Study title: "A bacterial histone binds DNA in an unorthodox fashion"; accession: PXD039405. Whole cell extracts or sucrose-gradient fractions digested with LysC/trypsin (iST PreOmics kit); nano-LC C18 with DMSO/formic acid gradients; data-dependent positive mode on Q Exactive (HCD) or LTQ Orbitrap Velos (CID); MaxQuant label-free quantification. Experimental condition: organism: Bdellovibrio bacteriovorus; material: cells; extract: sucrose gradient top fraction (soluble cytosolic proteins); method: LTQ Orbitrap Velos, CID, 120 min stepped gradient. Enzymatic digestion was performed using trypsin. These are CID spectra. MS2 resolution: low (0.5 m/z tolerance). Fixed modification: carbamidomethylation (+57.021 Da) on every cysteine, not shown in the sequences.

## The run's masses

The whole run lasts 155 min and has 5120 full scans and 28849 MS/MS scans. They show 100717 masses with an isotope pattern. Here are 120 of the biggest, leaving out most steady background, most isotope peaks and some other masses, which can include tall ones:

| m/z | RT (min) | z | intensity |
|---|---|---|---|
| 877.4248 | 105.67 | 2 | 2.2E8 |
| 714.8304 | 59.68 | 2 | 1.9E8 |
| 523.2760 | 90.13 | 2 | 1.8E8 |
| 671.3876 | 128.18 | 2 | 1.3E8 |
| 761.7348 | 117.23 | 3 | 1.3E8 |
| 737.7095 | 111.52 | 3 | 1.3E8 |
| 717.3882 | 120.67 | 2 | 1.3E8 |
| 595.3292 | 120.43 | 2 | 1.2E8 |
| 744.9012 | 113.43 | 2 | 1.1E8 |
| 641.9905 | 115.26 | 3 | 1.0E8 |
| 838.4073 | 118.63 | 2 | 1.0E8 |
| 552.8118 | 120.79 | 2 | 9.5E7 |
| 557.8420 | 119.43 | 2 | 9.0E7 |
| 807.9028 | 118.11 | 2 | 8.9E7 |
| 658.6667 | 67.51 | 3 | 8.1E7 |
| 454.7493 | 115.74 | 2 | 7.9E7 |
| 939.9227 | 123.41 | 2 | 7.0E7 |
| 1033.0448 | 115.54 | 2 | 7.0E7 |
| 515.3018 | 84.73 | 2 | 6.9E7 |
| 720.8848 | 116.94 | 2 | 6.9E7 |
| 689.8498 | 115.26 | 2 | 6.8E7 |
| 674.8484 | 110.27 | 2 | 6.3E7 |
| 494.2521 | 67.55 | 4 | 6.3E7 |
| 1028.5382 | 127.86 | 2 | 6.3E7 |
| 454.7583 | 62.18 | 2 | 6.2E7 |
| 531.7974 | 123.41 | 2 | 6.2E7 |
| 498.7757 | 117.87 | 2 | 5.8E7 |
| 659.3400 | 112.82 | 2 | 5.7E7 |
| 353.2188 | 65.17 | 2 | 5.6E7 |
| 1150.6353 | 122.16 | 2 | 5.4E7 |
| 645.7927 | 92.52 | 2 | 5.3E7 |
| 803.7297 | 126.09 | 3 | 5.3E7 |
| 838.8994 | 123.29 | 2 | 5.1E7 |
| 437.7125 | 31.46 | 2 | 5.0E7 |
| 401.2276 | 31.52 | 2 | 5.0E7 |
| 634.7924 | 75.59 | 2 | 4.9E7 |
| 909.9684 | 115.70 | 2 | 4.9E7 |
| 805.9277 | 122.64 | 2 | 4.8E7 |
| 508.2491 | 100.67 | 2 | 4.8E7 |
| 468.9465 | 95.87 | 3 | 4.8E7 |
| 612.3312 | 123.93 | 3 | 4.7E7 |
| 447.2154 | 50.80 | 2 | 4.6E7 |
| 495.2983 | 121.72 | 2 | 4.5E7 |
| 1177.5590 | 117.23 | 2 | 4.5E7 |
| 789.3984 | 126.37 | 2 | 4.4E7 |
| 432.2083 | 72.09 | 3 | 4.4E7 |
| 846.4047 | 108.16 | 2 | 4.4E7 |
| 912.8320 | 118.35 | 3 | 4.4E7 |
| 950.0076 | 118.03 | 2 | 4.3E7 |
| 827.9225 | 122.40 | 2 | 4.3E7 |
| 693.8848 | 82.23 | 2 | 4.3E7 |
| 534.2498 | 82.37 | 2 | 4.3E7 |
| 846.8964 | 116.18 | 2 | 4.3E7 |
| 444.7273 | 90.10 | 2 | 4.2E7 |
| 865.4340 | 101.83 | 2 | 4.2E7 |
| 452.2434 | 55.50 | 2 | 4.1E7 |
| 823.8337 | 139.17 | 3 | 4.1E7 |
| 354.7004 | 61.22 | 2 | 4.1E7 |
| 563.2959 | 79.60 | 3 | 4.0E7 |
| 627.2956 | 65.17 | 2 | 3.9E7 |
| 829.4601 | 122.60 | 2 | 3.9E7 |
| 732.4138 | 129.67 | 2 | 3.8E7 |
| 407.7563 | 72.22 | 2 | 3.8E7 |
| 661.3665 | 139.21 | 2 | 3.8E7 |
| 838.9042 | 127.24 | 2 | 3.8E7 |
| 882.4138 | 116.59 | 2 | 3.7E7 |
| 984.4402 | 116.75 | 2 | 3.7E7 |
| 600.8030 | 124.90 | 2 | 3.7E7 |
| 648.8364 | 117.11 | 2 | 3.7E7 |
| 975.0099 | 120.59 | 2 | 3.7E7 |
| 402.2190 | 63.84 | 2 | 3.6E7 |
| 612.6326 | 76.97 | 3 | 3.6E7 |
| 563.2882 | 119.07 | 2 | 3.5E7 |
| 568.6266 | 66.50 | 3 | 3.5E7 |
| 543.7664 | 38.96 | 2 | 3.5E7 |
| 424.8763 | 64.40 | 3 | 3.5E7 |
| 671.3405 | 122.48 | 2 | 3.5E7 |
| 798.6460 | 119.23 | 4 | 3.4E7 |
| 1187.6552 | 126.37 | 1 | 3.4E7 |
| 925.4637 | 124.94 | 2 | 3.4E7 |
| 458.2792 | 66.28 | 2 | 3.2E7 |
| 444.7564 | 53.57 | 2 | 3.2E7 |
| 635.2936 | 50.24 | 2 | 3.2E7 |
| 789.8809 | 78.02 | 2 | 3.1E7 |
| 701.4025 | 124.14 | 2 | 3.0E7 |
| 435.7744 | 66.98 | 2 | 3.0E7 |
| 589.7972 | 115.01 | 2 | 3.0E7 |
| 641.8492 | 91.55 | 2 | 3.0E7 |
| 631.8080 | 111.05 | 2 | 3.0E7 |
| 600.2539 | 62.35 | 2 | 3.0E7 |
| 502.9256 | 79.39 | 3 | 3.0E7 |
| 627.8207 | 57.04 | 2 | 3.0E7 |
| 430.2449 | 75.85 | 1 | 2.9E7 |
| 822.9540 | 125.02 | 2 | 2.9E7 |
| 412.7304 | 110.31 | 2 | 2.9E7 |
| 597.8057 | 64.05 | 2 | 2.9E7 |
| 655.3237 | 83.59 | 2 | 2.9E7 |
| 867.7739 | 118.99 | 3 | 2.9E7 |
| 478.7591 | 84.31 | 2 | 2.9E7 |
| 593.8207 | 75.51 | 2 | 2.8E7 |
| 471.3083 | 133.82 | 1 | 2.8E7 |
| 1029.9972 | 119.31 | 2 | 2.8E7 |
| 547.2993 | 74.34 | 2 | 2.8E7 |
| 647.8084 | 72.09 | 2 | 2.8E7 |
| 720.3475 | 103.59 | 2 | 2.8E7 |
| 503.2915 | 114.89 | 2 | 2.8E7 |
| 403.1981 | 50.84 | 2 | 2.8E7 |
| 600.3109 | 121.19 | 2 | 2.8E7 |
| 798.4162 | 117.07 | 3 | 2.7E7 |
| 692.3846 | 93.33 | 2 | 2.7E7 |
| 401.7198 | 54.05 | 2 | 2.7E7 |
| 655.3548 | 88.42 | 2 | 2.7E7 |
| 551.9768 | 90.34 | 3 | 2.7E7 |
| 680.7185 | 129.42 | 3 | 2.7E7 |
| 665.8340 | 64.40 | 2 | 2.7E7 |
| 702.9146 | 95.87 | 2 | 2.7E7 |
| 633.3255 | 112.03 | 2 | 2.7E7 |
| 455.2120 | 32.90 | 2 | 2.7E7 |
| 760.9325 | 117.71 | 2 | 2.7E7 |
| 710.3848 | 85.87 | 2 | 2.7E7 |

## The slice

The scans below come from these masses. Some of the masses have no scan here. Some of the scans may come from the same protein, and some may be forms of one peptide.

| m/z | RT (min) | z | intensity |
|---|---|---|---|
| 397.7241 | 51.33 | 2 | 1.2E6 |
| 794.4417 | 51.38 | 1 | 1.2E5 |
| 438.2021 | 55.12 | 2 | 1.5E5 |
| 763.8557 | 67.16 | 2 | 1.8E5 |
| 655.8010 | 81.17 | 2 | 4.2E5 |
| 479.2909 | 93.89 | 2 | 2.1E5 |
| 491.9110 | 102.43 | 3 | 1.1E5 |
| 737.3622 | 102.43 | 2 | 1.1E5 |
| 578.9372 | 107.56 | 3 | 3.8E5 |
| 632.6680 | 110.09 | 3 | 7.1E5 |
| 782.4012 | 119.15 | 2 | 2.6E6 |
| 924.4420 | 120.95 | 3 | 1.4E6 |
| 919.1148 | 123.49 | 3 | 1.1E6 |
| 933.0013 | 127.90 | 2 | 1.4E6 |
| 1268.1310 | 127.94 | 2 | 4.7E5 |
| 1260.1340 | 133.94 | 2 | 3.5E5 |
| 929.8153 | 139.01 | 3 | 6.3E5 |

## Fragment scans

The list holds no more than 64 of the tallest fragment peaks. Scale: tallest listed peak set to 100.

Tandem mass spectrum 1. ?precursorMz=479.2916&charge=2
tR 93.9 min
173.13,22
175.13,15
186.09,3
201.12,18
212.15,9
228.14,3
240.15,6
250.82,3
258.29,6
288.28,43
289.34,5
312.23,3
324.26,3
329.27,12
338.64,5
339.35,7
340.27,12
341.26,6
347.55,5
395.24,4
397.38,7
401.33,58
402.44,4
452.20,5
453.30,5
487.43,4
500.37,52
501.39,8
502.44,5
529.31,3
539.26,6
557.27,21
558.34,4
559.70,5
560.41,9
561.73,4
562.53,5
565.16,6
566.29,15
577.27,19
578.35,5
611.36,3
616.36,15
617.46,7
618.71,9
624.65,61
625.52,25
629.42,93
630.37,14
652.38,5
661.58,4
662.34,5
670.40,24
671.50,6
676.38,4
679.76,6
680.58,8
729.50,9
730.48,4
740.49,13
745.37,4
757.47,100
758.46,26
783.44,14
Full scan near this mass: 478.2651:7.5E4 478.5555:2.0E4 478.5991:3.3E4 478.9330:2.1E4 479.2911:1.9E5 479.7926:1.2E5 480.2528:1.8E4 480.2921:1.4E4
Hits:
1. SLQEVLLR [0.99]
Annotated peaks: 173.13 a2 | 175.13 y1 | 201.12 b2 | 288.28 y2 | 312.23 b3-NH3 | 329.27 b3 | 401.33 y3 | 402.44 y3 iso1 | 500.37 y4 | 501.39 y4 iso1 | 529.31 a5 | 539.26 b5-H2O | 557.27 b5 | 558.34 b5 iso1 | 611.36 y5-H2O | 629.42 y5 | 630.37 y5 iso1 | 652.38 b6-H2O | 670.40 b6 | 671.50 b6 iso1 | 740.49 y6-NH3 | 757.47 y6 | 758.46 y6 iso1 | 783.44 b7

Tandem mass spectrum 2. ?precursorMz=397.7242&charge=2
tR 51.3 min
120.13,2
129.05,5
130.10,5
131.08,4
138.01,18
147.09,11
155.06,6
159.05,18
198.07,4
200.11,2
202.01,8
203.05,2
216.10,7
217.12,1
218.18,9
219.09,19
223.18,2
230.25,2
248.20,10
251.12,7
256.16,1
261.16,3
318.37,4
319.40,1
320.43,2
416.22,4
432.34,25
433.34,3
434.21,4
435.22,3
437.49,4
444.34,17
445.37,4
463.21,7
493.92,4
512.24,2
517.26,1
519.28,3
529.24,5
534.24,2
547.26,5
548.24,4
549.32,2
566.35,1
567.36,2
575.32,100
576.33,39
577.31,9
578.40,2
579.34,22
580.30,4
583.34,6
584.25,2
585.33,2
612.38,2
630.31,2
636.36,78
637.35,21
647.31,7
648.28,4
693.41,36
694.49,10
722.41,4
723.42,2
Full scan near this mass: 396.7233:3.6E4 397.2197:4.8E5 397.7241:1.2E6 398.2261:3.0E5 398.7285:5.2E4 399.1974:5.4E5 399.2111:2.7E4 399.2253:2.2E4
Hits:
1. TGGFAITK [0.99]
Annotated peaks: 129.05 y1-H2O | 147.09 y1 | 159.05 b2 | 198.07 b3-H2O | 216.10 b3 | 248.20 y2 | 416.22 b5-H2O | 432.34 y4 | 433.34 y4 iso1 | 434.21 b5 | 519.28 a6 | 529.24 b6-H2O | 547.26 b6 | 579.34 y5 | 580.30 y5 iso1 | 630.31 b7-H2O | 636.36 y6 | 637.35 y6 iso1 | 693.41 y7 | 694.49 y7 iso1

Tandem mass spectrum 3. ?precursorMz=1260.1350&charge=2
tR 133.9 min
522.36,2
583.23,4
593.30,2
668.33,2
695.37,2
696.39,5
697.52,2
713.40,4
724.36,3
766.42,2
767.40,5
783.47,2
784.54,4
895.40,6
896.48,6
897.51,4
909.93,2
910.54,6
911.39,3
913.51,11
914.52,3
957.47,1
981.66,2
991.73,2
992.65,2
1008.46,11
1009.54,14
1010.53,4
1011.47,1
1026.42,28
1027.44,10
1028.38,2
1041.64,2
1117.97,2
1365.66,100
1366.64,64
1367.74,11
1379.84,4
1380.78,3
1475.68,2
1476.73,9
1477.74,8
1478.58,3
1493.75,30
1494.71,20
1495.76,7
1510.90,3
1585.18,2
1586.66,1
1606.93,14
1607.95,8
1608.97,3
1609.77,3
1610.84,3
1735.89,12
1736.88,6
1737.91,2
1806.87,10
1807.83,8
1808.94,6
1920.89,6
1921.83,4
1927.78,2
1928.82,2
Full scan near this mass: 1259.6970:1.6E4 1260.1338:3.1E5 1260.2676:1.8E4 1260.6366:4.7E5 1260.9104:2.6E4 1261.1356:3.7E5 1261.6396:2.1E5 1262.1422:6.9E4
Hits:
1. GNTEVVIAEIQPGAMVGEMALFDK [0.90]
Annotated peaks: 522.36 y4 | 583.23 b6-NH3 | 695.37 b7-H2O | 696.39 b7-NH3 | 697.52 b7-NH3 iso1 | 713.40 b7 | 724.36 y6 | 766.42 b8-H2O | 767.40 b8-NH3 | 784.54 b8 | 895.40 b9-H2O | 910.54 y8 | 911.39 y8 iso1 | 913.51 b9 | 914.52 b9 iso1 | 1008.46 b10-H2O | 1009.54 y9 or b10-NH3 | 1026.42 b10 | 1027.44 b10 iso1 | 1365.66 y13 | 1366.64 y13 iso1 | 1379.84 b14 | 1380.78 b14 iso1 | 1475.68 y14-H2O | 1476.73 y14-NH3 | 1477.74 y14-NH3 iso1 | 1493.75 y14 | 1494.71 y14 iso1 | 1510.90 b15 | 1606.93 y15 | 1607.95 y15 iso1 | 1735.89 y16 | 1736.88 y16 iso1 | 1806.87 y17 | 1807.83 y17 iso1

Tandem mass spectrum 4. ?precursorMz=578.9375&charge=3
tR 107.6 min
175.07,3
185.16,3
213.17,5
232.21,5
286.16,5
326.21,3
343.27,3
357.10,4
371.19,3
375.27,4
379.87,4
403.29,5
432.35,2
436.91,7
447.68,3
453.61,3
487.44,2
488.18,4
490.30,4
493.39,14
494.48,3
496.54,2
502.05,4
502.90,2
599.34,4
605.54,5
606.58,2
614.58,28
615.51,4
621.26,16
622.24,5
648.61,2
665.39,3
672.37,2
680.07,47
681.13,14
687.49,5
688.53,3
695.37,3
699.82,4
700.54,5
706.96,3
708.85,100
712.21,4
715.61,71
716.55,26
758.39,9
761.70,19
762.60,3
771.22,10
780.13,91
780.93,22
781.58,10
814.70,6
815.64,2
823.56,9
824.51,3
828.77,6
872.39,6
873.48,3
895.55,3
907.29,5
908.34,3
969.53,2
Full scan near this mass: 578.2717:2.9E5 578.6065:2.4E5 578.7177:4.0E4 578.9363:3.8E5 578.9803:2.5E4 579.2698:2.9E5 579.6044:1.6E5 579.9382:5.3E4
Hits: not identified

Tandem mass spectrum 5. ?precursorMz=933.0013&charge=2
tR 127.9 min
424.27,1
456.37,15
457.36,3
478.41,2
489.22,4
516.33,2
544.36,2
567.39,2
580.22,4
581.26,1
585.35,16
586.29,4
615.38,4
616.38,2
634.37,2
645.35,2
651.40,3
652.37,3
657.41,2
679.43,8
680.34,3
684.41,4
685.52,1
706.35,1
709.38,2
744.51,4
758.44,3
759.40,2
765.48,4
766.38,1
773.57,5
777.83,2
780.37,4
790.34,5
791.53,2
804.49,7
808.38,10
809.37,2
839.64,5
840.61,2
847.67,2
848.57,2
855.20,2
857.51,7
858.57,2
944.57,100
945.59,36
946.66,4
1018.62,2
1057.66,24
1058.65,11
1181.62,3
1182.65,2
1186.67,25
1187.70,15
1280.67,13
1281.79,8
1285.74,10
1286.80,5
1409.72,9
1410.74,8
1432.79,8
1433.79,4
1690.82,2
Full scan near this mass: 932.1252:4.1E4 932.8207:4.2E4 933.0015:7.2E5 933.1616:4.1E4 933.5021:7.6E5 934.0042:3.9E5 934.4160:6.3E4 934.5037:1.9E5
Hits:
1. GVYIM(ox)VELPYVEPLAR [0.99]
Annotated peaks: 456.37 y4 | 457.36 y4 iso1 | 580.22 b5 | 581.26 b5 iso1 | 585.35 y5 | 586.29 y5 iso1 | 651.40 a6 | 679.43 b6 | 680.34 b6 iso1 | 684.41 y6 | 685.52 y6 iso1 | 773.57 y13++ | 780.37 a7 | 790.34 b7-H2O | 791.53 b7-H2O iso1 | 808.38 b7 | 809.37 b7 iso1 | 847.67 y7 | 855.20 y14++ | 944.57 y8 | 945.59 y8 iso1 | 1018.62 b9 | 1057.66 y9 | 1058.65 y9 iso1 | 1181.62 b10 | 1182.65 b10 iso1 | 1186.67 y10 | 1187.70 y10 iso1 | 1280.67 b11 | 1281.79 b11 iso1 | 1285.74 y11 | 1286.80 y11 iso1 | 1409.72 b12 | 1410.74 b12 iso1 | 1432.79 y12 | 1433.79 y12 iso1

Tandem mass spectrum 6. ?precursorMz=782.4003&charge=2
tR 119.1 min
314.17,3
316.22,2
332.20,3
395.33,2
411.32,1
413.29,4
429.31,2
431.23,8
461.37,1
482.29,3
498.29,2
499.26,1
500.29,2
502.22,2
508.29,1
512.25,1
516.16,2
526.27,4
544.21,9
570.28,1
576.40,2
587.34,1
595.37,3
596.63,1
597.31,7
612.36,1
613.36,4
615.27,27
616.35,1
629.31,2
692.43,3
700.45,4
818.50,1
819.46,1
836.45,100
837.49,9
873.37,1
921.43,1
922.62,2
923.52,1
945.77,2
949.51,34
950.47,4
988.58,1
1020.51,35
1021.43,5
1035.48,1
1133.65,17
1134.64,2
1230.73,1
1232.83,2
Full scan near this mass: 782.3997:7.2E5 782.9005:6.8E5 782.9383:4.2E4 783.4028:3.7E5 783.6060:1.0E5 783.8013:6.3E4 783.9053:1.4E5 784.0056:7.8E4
Hits:
1. DSEVIALPYDSLNK [0.99]
Annotated peaks: 314.17 b3-H2O | 332.20 b3 | 413.29 b4-H2O | 431.23 b4 | 526.27 b5-H2O | 544.21 b5 | 576.40 y5 | 597.31 b6-H2O | 615.27 b6 | 616.35 b6 iso1 | 700.45 a7 | 836.45 y7 | 837.49 y7 iso1 | 949.51 y8 | 950.47 y8 iso1 | 1020.51 y9 | 1021.43 y9 iso1 | 1133.65 y10 | 1134.64 y10 iso1 | 1232.83 y11

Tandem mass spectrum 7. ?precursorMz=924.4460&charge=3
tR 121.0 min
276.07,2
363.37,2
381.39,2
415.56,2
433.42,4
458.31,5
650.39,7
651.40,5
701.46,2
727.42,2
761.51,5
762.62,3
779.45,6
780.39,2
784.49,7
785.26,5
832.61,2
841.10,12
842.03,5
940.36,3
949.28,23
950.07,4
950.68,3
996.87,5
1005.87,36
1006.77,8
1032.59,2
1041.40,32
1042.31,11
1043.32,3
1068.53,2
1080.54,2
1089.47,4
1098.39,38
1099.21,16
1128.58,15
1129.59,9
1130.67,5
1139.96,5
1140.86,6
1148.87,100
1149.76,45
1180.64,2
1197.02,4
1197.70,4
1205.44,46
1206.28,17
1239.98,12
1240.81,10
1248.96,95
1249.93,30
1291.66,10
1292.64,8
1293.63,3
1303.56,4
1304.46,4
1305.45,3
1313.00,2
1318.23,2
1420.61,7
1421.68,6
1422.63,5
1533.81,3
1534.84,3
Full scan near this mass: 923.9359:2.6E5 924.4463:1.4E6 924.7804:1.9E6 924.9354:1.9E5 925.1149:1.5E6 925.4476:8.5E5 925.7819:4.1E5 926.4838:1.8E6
Hits:
1. M(ox)QSITNALTDLGYLTQEDRGDGTQK [0.99]
Annotated peaks: 276.07 b2 | 381.39 y7++ | 433.42 y4 | 761.51 y7 | 784.49 y14++ | 841.10 y15++ | 949.28 y17++ | 1005.87 y18++ or b18++ | 1041.40 y19++ | 1098.39 y20++ | 1148.87 y21++ | 1205.44 y22++ | 1248.96 y23++ or b23++

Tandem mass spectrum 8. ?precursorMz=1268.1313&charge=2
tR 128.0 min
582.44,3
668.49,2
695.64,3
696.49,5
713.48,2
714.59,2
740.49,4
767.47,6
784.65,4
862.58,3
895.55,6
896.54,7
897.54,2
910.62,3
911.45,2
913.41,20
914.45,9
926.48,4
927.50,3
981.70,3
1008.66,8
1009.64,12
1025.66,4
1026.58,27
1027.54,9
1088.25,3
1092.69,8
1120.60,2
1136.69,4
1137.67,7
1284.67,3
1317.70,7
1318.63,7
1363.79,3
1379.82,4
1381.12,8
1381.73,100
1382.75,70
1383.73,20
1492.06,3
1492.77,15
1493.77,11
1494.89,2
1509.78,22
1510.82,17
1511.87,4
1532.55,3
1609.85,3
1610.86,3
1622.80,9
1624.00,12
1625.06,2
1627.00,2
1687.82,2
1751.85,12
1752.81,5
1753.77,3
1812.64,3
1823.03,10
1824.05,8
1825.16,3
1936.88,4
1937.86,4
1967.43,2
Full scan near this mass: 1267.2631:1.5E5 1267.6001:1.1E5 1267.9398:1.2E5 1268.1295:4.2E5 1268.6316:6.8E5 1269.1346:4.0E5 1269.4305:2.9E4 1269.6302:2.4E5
Compared with scan 3, this peptide measures about 15.99 Da heavier. The peaks in common include that scan's b7, b9, b10, b14 and b15. Shifted by that mass: that scan's y6 to 740.49, y8 to 926.48, y13 to 1381.73, y14 to 1509.78, y15 to 1622.80.
Hits:
1. GNTEVVIAEIQPGAMVGEM(ox)ALFDK [0.90]
Annotated peaks: 582.44 b6-H2O | 696.49 b7-NH3 | 713.48 b7 | 740.49 y6 | 767.47 b8-NH3 | 895.55 b9-H2O | 896.54 b9-NH3 | 897.54 b9-NH3 iso1 | 913.41 b9 | 914.45 b9 iso1 | 926.48 y8 | 927.50 y8 iso1 | 1009.64 b10-NH3 | 1025.66 y9 | 1026.58 b10 | 1027.54 b10 iso1 | 1136.69 b11-H2O | 1137.67 b11-NH3 | 1284.67 y12 | 1363.79 y13-H2O | 1379.82 b14 | 1381.73 y13 | 1382.75 y13 iso1 | 1492.77 b15-H2O | 1509.78 y14 | 1510.82 b15 | 1511.87 b15 iso1 | 1609.85 b16 | 1610.86 b16 iso1 | 1622.80 y15 | 1751.85 y16 | 1752.81 y16 iso1 | 1823.03 y17 | 1824.05 y17 iso1

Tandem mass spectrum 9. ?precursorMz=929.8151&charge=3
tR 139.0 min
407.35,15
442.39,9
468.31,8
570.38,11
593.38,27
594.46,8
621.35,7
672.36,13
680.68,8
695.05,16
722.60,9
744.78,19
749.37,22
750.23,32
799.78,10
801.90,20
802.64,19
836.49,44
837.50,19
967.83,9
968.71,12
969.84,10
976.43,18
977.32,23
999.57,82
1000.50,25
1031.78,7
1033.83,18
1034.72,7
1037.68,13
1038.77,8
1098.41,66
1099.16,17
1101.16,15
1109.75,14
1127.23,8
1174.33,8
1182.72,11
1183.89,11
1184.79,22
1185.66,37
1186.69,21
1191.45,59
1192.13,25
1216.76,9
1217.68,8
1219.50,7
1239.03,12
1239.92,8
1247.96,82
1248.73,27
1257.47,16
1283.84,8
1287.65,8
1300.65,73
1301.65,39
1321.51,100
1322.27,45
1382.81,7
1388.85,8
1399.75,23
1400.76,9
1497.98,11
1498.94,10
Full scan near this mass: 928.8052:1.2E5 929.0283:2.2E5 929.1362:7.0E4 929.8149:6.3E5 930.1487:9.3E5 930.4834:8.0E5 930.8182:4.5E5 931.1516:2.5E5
Hits:
1. ITNLKPQELFGFVDWYNEWLFK [0.99]
Annotated peaks: 407.35 y3 | 442.39 b4 | 570.38 b5 | 593.38 y4 | 594.46 y4 iso1 | 621.35 b11++ | 695.05 b12++ | 744.78 b13++ | 801.90 b14++ | 802.64 y12++ | 836.49 y6 | 837.50 y6 iso1 | 976.43 b16++ | 999.57 y7 | 1000.50 y7 iso1 | 1033.83 b17++ | 1037.68 b9 | 1038.77 b9 iso1 | 1098.41 b18++ | 1109.75 y17++ | 1184.79 b10 | 1185.66 y8 | 1186.69 y8 iso1 | 1191.45 b19++ | 1247.96 b20++ | 1300.65 y9 | 1301.65 y9 iso1 | 1321.51 b21++ | 1382.81 y10-NH3 | 1388.85 b12 | 1399.75 y10 | 1400.76 y10 iso1

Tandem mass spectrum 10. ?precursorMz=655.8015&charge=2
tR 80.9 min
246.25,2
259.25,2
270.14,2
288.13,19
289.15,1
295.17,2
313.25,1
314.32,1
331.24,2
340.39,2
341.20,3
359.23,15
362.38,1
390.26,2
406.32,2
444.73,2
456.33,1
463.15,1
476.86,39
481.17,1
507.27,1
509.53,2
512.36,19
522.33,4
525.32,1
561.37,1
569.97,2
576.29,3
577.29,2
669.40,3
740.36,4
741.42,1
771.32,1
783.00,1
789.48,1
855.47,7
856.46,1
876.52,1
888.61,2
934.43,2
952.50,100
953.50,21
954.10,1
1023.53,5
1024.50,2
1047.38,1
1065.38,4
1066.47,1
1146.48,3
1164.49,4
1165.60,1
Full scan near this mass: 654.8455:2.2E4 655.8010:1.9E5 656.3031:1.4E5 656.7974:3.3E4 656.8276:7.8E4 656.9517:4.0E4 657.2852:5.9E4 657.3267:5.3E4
Hits:
1. DGDAPDAM(ox)YIVK [0.99]
Annotated peaks: 270.14 b3-H2O | 288.13 b3 | 331.24 a4 | 359.23 b4 or y3 | 476.86 y8++ | 512.36 y9++ | 522.33 y4 | 669.40 y5 | 740.36 y6 | 741.42 y6 iso1 | 855.47 y7 | 856.46 y7 iso1 | 952.50 y8 | 953.50 y8 iso1 | 1023.53 y9 | 1024.50 y9 iso1 | 1065.38 b10 | 1066.47 b10 iso1 | 1146.48 b11-H2O | 1164.49 b11 | 1165.60 b11 iso1

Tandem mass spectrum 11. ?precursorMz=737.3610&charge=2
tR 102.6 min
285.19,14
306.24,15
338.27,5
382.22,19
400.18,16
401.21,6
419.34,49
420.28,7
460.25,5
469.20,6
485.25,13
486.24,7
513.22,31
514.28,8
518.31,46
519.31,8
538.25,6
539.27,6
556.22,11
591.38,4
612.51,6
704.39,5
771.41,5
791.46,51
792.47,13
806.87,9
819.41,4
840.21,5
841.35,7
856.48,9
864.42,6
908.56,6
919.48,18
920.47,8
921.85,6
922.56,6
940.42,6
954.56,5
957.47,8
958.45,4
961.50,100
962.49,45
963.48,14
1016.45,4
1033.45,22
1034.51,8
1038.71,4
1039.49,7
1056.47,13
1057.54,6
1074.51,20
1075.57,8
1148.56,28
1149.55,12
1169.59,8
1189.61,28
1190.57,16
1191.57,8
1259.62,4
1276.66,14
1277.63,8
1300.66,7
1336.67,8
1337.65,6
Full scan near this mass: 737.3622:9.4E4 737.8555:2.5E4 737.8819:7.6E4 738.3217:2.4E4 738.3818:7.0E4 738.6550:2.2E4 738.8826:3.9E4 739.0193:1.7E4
Hits:
1. HFDIPSTMEAAVR [0.99]
Annotated peaks: 285.19 b2 | 382.22 b3-H2O | 400.18 b3 | 401.21 b3 iso1 | 485.25 a4 | 513.22 b4 | 514.28 b4 iso1 | 864.42 y8 | 961.50 y9 | 962.49 y9 iso1 | 1056.47 y10-H2O | 1074.51 y10 | 1075.57 y10 iso1 | 1189.61 y11 | 1190.57 y11 iso1 | 1336.67 y12 | 1337.65 y12 iso1

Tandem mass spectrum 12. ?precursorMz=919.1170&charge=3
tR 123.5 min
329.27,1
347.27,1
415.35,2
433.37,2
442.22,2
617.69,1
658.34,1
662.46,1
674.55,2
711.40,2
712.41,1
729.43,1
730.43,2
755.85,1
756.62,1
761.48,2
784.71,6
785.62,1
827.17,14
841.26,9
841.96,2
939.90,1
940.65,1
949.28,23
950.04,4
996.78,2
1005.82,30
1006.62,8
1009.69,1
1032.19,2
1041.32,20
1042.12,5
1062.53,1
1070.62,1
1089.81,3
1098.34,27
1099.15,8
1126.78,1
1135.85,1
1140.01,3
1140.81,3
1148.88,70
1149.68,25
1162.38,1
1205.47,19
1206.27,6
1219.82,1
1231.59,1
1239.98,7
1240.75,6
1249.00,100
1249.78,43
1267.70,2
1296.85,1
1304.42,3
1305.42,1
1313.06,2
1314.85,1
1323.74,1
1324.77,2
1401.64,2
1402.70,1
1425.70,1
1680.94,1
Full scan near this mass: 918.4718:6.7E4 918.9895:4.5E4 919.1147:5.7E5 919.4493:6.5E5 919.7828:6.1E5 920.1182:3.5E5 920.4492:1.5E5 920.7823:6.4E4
Compared with scan 7, this peptide measures about 15.99 Da lighter. Recurring here: scan 7's y4, y14++, y15++, y17++, y19++, y20++, y21++ and y22++.
Hits:
1. MQSITNALTDLGYLTQEDRGDGTQK [0.99]
Annotated peaks: 433.37 y4 | 784.71 y14++ | 827.17 y23-H2O+++ or y23-NH3+++ | 841.26 y15++ | 949.28 y17++ | 1005.82 y18++ | 1041.32 y19++ | 1098.34 y20++ | 1148.88 y21++ | 1205.47 y22++ | 1249.00 y23++ | 1313.06 y24++

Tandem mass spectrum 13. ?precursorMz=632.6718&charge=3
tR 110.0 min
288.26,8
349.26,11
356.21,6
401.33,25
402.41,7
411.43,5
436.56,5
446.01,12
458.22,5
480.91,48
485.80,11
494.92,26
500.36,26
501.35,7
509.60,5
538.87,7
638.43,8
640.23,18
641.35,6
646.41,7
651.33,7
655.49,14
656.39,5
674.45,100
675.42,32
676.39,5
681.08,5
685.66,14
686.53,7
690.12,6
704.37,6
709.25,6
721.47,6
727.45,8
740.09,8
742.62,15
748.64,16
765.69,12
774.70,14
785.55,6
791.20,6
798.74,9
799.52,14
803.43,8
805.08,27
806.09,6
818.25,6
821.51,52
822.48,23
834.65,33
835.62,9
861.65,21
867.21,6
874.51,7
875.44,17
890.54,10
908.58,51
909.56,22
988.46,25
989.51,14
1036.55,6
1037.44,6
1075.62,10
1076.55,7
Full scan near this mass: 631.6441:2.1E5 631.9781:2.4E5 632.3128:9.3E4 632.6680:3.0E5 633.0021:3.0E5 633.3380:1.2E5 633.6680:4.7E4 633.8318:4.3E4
Hits:
1. YGKPEEGGGLSFSSVLIR [0.99]
Annotated peaks: 288.26 y2 | 349.26 b3 | 401.33 y3 | 402.41 y3 iso1 | 411.43 y7++ | 485.80 b10-H2O++ | 494.92 b10++ | 500.36 y4 | 501.35 y4 iso1 | 655.49 b13++ | 674.45 y6 | 675.42 y6 iso1 | 704.37 b6 | 748.64 b15++ | 774.70 y15++ | 803.43 y7-H2O | 805.08 b16++ | 818.25 b8 | 821.51 y7 | 822.48 y7 iso1 | 861.65 b17++ | 867.21 y17++ | 875.44 b9 | 890.54 y8-H2O | 908.58 y8 | 909.56 y8 iso1 | 988.46 b10 | 989.51 b10 iso1 | 1075.62 b11 | 1076.55 b11 iso1

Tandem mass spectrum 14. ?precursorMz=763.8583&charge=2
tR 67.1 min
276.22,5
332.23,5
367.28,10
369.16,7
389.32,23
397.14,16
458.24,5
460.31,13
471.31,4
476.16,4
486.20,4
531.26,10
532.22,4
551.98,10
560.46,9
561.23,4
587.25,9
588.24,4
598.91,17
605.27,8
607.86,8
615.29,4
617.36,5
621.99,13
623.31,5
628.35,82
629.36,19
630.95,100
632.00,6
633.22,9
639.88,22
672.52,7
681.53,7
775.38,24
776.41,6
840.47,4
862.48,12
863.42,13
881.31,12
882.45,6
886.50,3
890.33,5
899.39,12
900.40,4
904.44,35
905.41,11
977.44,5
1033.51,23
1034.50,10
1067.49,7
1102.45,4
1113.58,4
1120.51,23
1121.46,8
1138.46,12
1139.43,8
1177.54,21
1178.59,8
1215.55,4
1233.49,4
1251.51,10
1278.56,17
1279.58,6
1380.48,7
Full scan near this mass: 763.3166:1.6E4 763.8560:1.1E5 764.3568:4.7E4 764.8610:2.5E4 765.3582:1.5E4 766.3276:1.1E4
Hits:
1. FTTGSEEM(ox)PAALEK [0.99]
Annotated peaks: 276.22 y2 | 332.23 b3-H2O | 389.32 y3 | 460.31 y4 | 476.16 b5-H2O | 531.26 y5 | 532.22 y5 iso1 | 551.98 y10-H2O++ | 605.27 b6-H2O | 623.31 b6 | 628.35 y6 | 629.36 y6 iso1 | 630.95 y12-H2O++ | 639.88 y12++ | 775.38 y7 | 776.41 y7 iso1 | 881.31 b8-H2O | 882.45 b8-H2O iso1 | 886.50 y8-H2O | 899.39 b8 | 900.40 b8 iso1 | 904.44 y8 | 905.41 y8 iso1 | 1033.51 y9 | 1034.50 y9 iso1 | 1067.49 b10 | 1102.45 y10-H2O | 1120.51 y10 | 1138.46 b11 | 1139.43 b11 iso1 | 1177.54 y11 | 1178.59 y11 iso1 | 1233.49 b12-H2O | 1251.51 b12 | 1278.56 y12 | 1279.58 y12 iso1 | 1380.48 b13

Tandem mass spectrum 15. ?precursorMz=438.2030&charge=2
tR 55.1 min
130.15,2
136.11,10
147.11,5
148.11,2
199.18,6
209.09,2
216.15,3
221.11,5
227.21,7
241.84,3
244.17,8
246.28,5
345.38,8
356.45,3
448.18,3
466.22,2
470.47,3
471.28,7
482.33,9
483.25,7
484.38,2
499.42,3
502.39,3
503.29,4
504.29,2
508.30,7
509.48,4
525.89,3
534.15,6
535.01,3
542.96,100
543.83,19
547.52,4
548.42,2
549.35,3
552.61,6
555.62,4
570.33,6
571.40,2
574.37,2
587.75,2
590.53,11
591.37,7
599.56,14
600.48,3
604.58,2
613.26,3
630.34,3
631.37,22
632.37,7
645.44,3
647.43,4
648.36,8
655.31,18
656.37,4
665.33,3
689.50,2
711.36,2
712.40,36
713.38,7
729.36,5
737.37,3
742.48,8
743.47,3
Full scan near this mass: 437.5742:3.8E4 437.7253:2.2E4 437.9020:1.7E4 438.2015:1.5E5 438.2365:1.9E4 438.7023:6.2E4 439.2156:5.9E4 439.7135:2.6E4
Hits:
1. YGM(ox)DFVK [0.99]
Annotated peaks: 130.15 y1-NH3 | 147.11 y1 | 221.11 b2 | 246.28 y2 | 483.25 b4 | 484.38 b4 iso1 | 508.30 y4 | 630.34 b5 | 655.31 y5 | 656.37 y5 iso1 | 711.36 b6-H2O | 712.40 y6 | 713.38 y6 iso1 | 729.36 b6

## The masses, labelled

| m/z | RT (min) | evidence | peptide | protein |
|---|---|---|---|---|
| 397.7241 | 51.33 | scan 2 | TGGFAITK | Cyclic nucleotide-binding domain-containing protein (Q6MLB6) |
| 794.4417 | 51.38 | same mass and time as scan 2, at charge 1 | TGGFAITK | Cyclic nucleotide-binding domain-containing protein (Q6MLB6) |
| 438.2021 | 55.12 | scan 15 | YGM(ox)DFVK | pyrF |
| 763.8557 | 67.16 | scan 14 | FTTGSEEM(ox)PAALEK | yxbC |
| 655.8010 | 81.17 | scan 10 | DGDAPDAM(ox)YIVK | Cyclic nucleotide-binding domain-containing protein (Q6MLB6) |
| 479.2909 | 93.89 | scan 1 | SLQEVLLR | yxbC |
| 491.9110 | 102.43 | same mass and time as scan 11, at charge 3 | HFDIPSTMEAAVR | pyrF |
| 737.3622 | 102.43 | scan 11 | HFDIPSTMEAAVR | pyrF |
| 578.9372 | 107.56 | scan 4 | unassigned | - |
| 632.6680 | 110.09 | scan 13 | YGKPEEGGGLSFSSVLIR | Cyclic nucleotide-binding domain-containing protein (Q6MLB6) |
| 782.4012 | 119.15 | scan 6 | DSEVIALPYDSLNK | Cyclic nucleotide-binding domain-containing protein (Q6MLB6) |
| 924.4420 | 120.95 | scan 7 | M(ox)QSITNALTDLGYLTQEDRGDGTQK | Cyclic nucleotide-binding domain-containing protein (Q6MLB6) |
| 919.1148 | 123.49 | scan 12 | MQSITNALTDLGYLTQEDRGDGTQK | Cyclic nucleotide-binding domain-containing protein (Q6MLB6) |
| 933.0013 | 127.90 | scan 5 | GVYIM(ox)VELPYVEPLAR | Cyclic nucleotide-binding domain-containing protein (Q6MLB6) |
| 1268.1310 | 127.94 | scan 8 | GNTEVVIAEIQPGAMVGEM(ox)ALFDK | Cyclic nucleotide-binding domain-containing protein (Q6MLB6) |
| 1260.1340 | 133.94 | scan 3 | GNTEVVIAEIQPGAMVGEMALFDK | Cyclic nucleotide-binding domain-containing protein (Q6MLB6) |
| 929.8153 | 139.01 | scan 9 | ITNLKPQELFGFVDWYNEWLFK | Cyclic nucleotide-binding domain-containing protein (Q6MLB6) |

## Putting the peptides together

- Scans 1 and 14: 2 peptides of JmjC domain-containing protein (yxbC, Q6MH74). These scans cover residues 176-189 and 249-256 of its 308 residues.
- Scans 2, 3, 5, 6, 7, 8, 9, 10, 12 and 13: 8 peptides of Cyclic nucleotide-binding domain-containing protein (Bd2098, Q6MLB6). These scans cover residues 16-35, 38-61, 73-86, 145-162, 176-222 and 299-314 of its 327 residues.
- Scans 11 and 15: 2 peptides of Orotidine 5'-phosphate decarboxylase (pyrF, Q6MIZ8). These scans cover residues 50-56 and 70-82 of its 239 residues.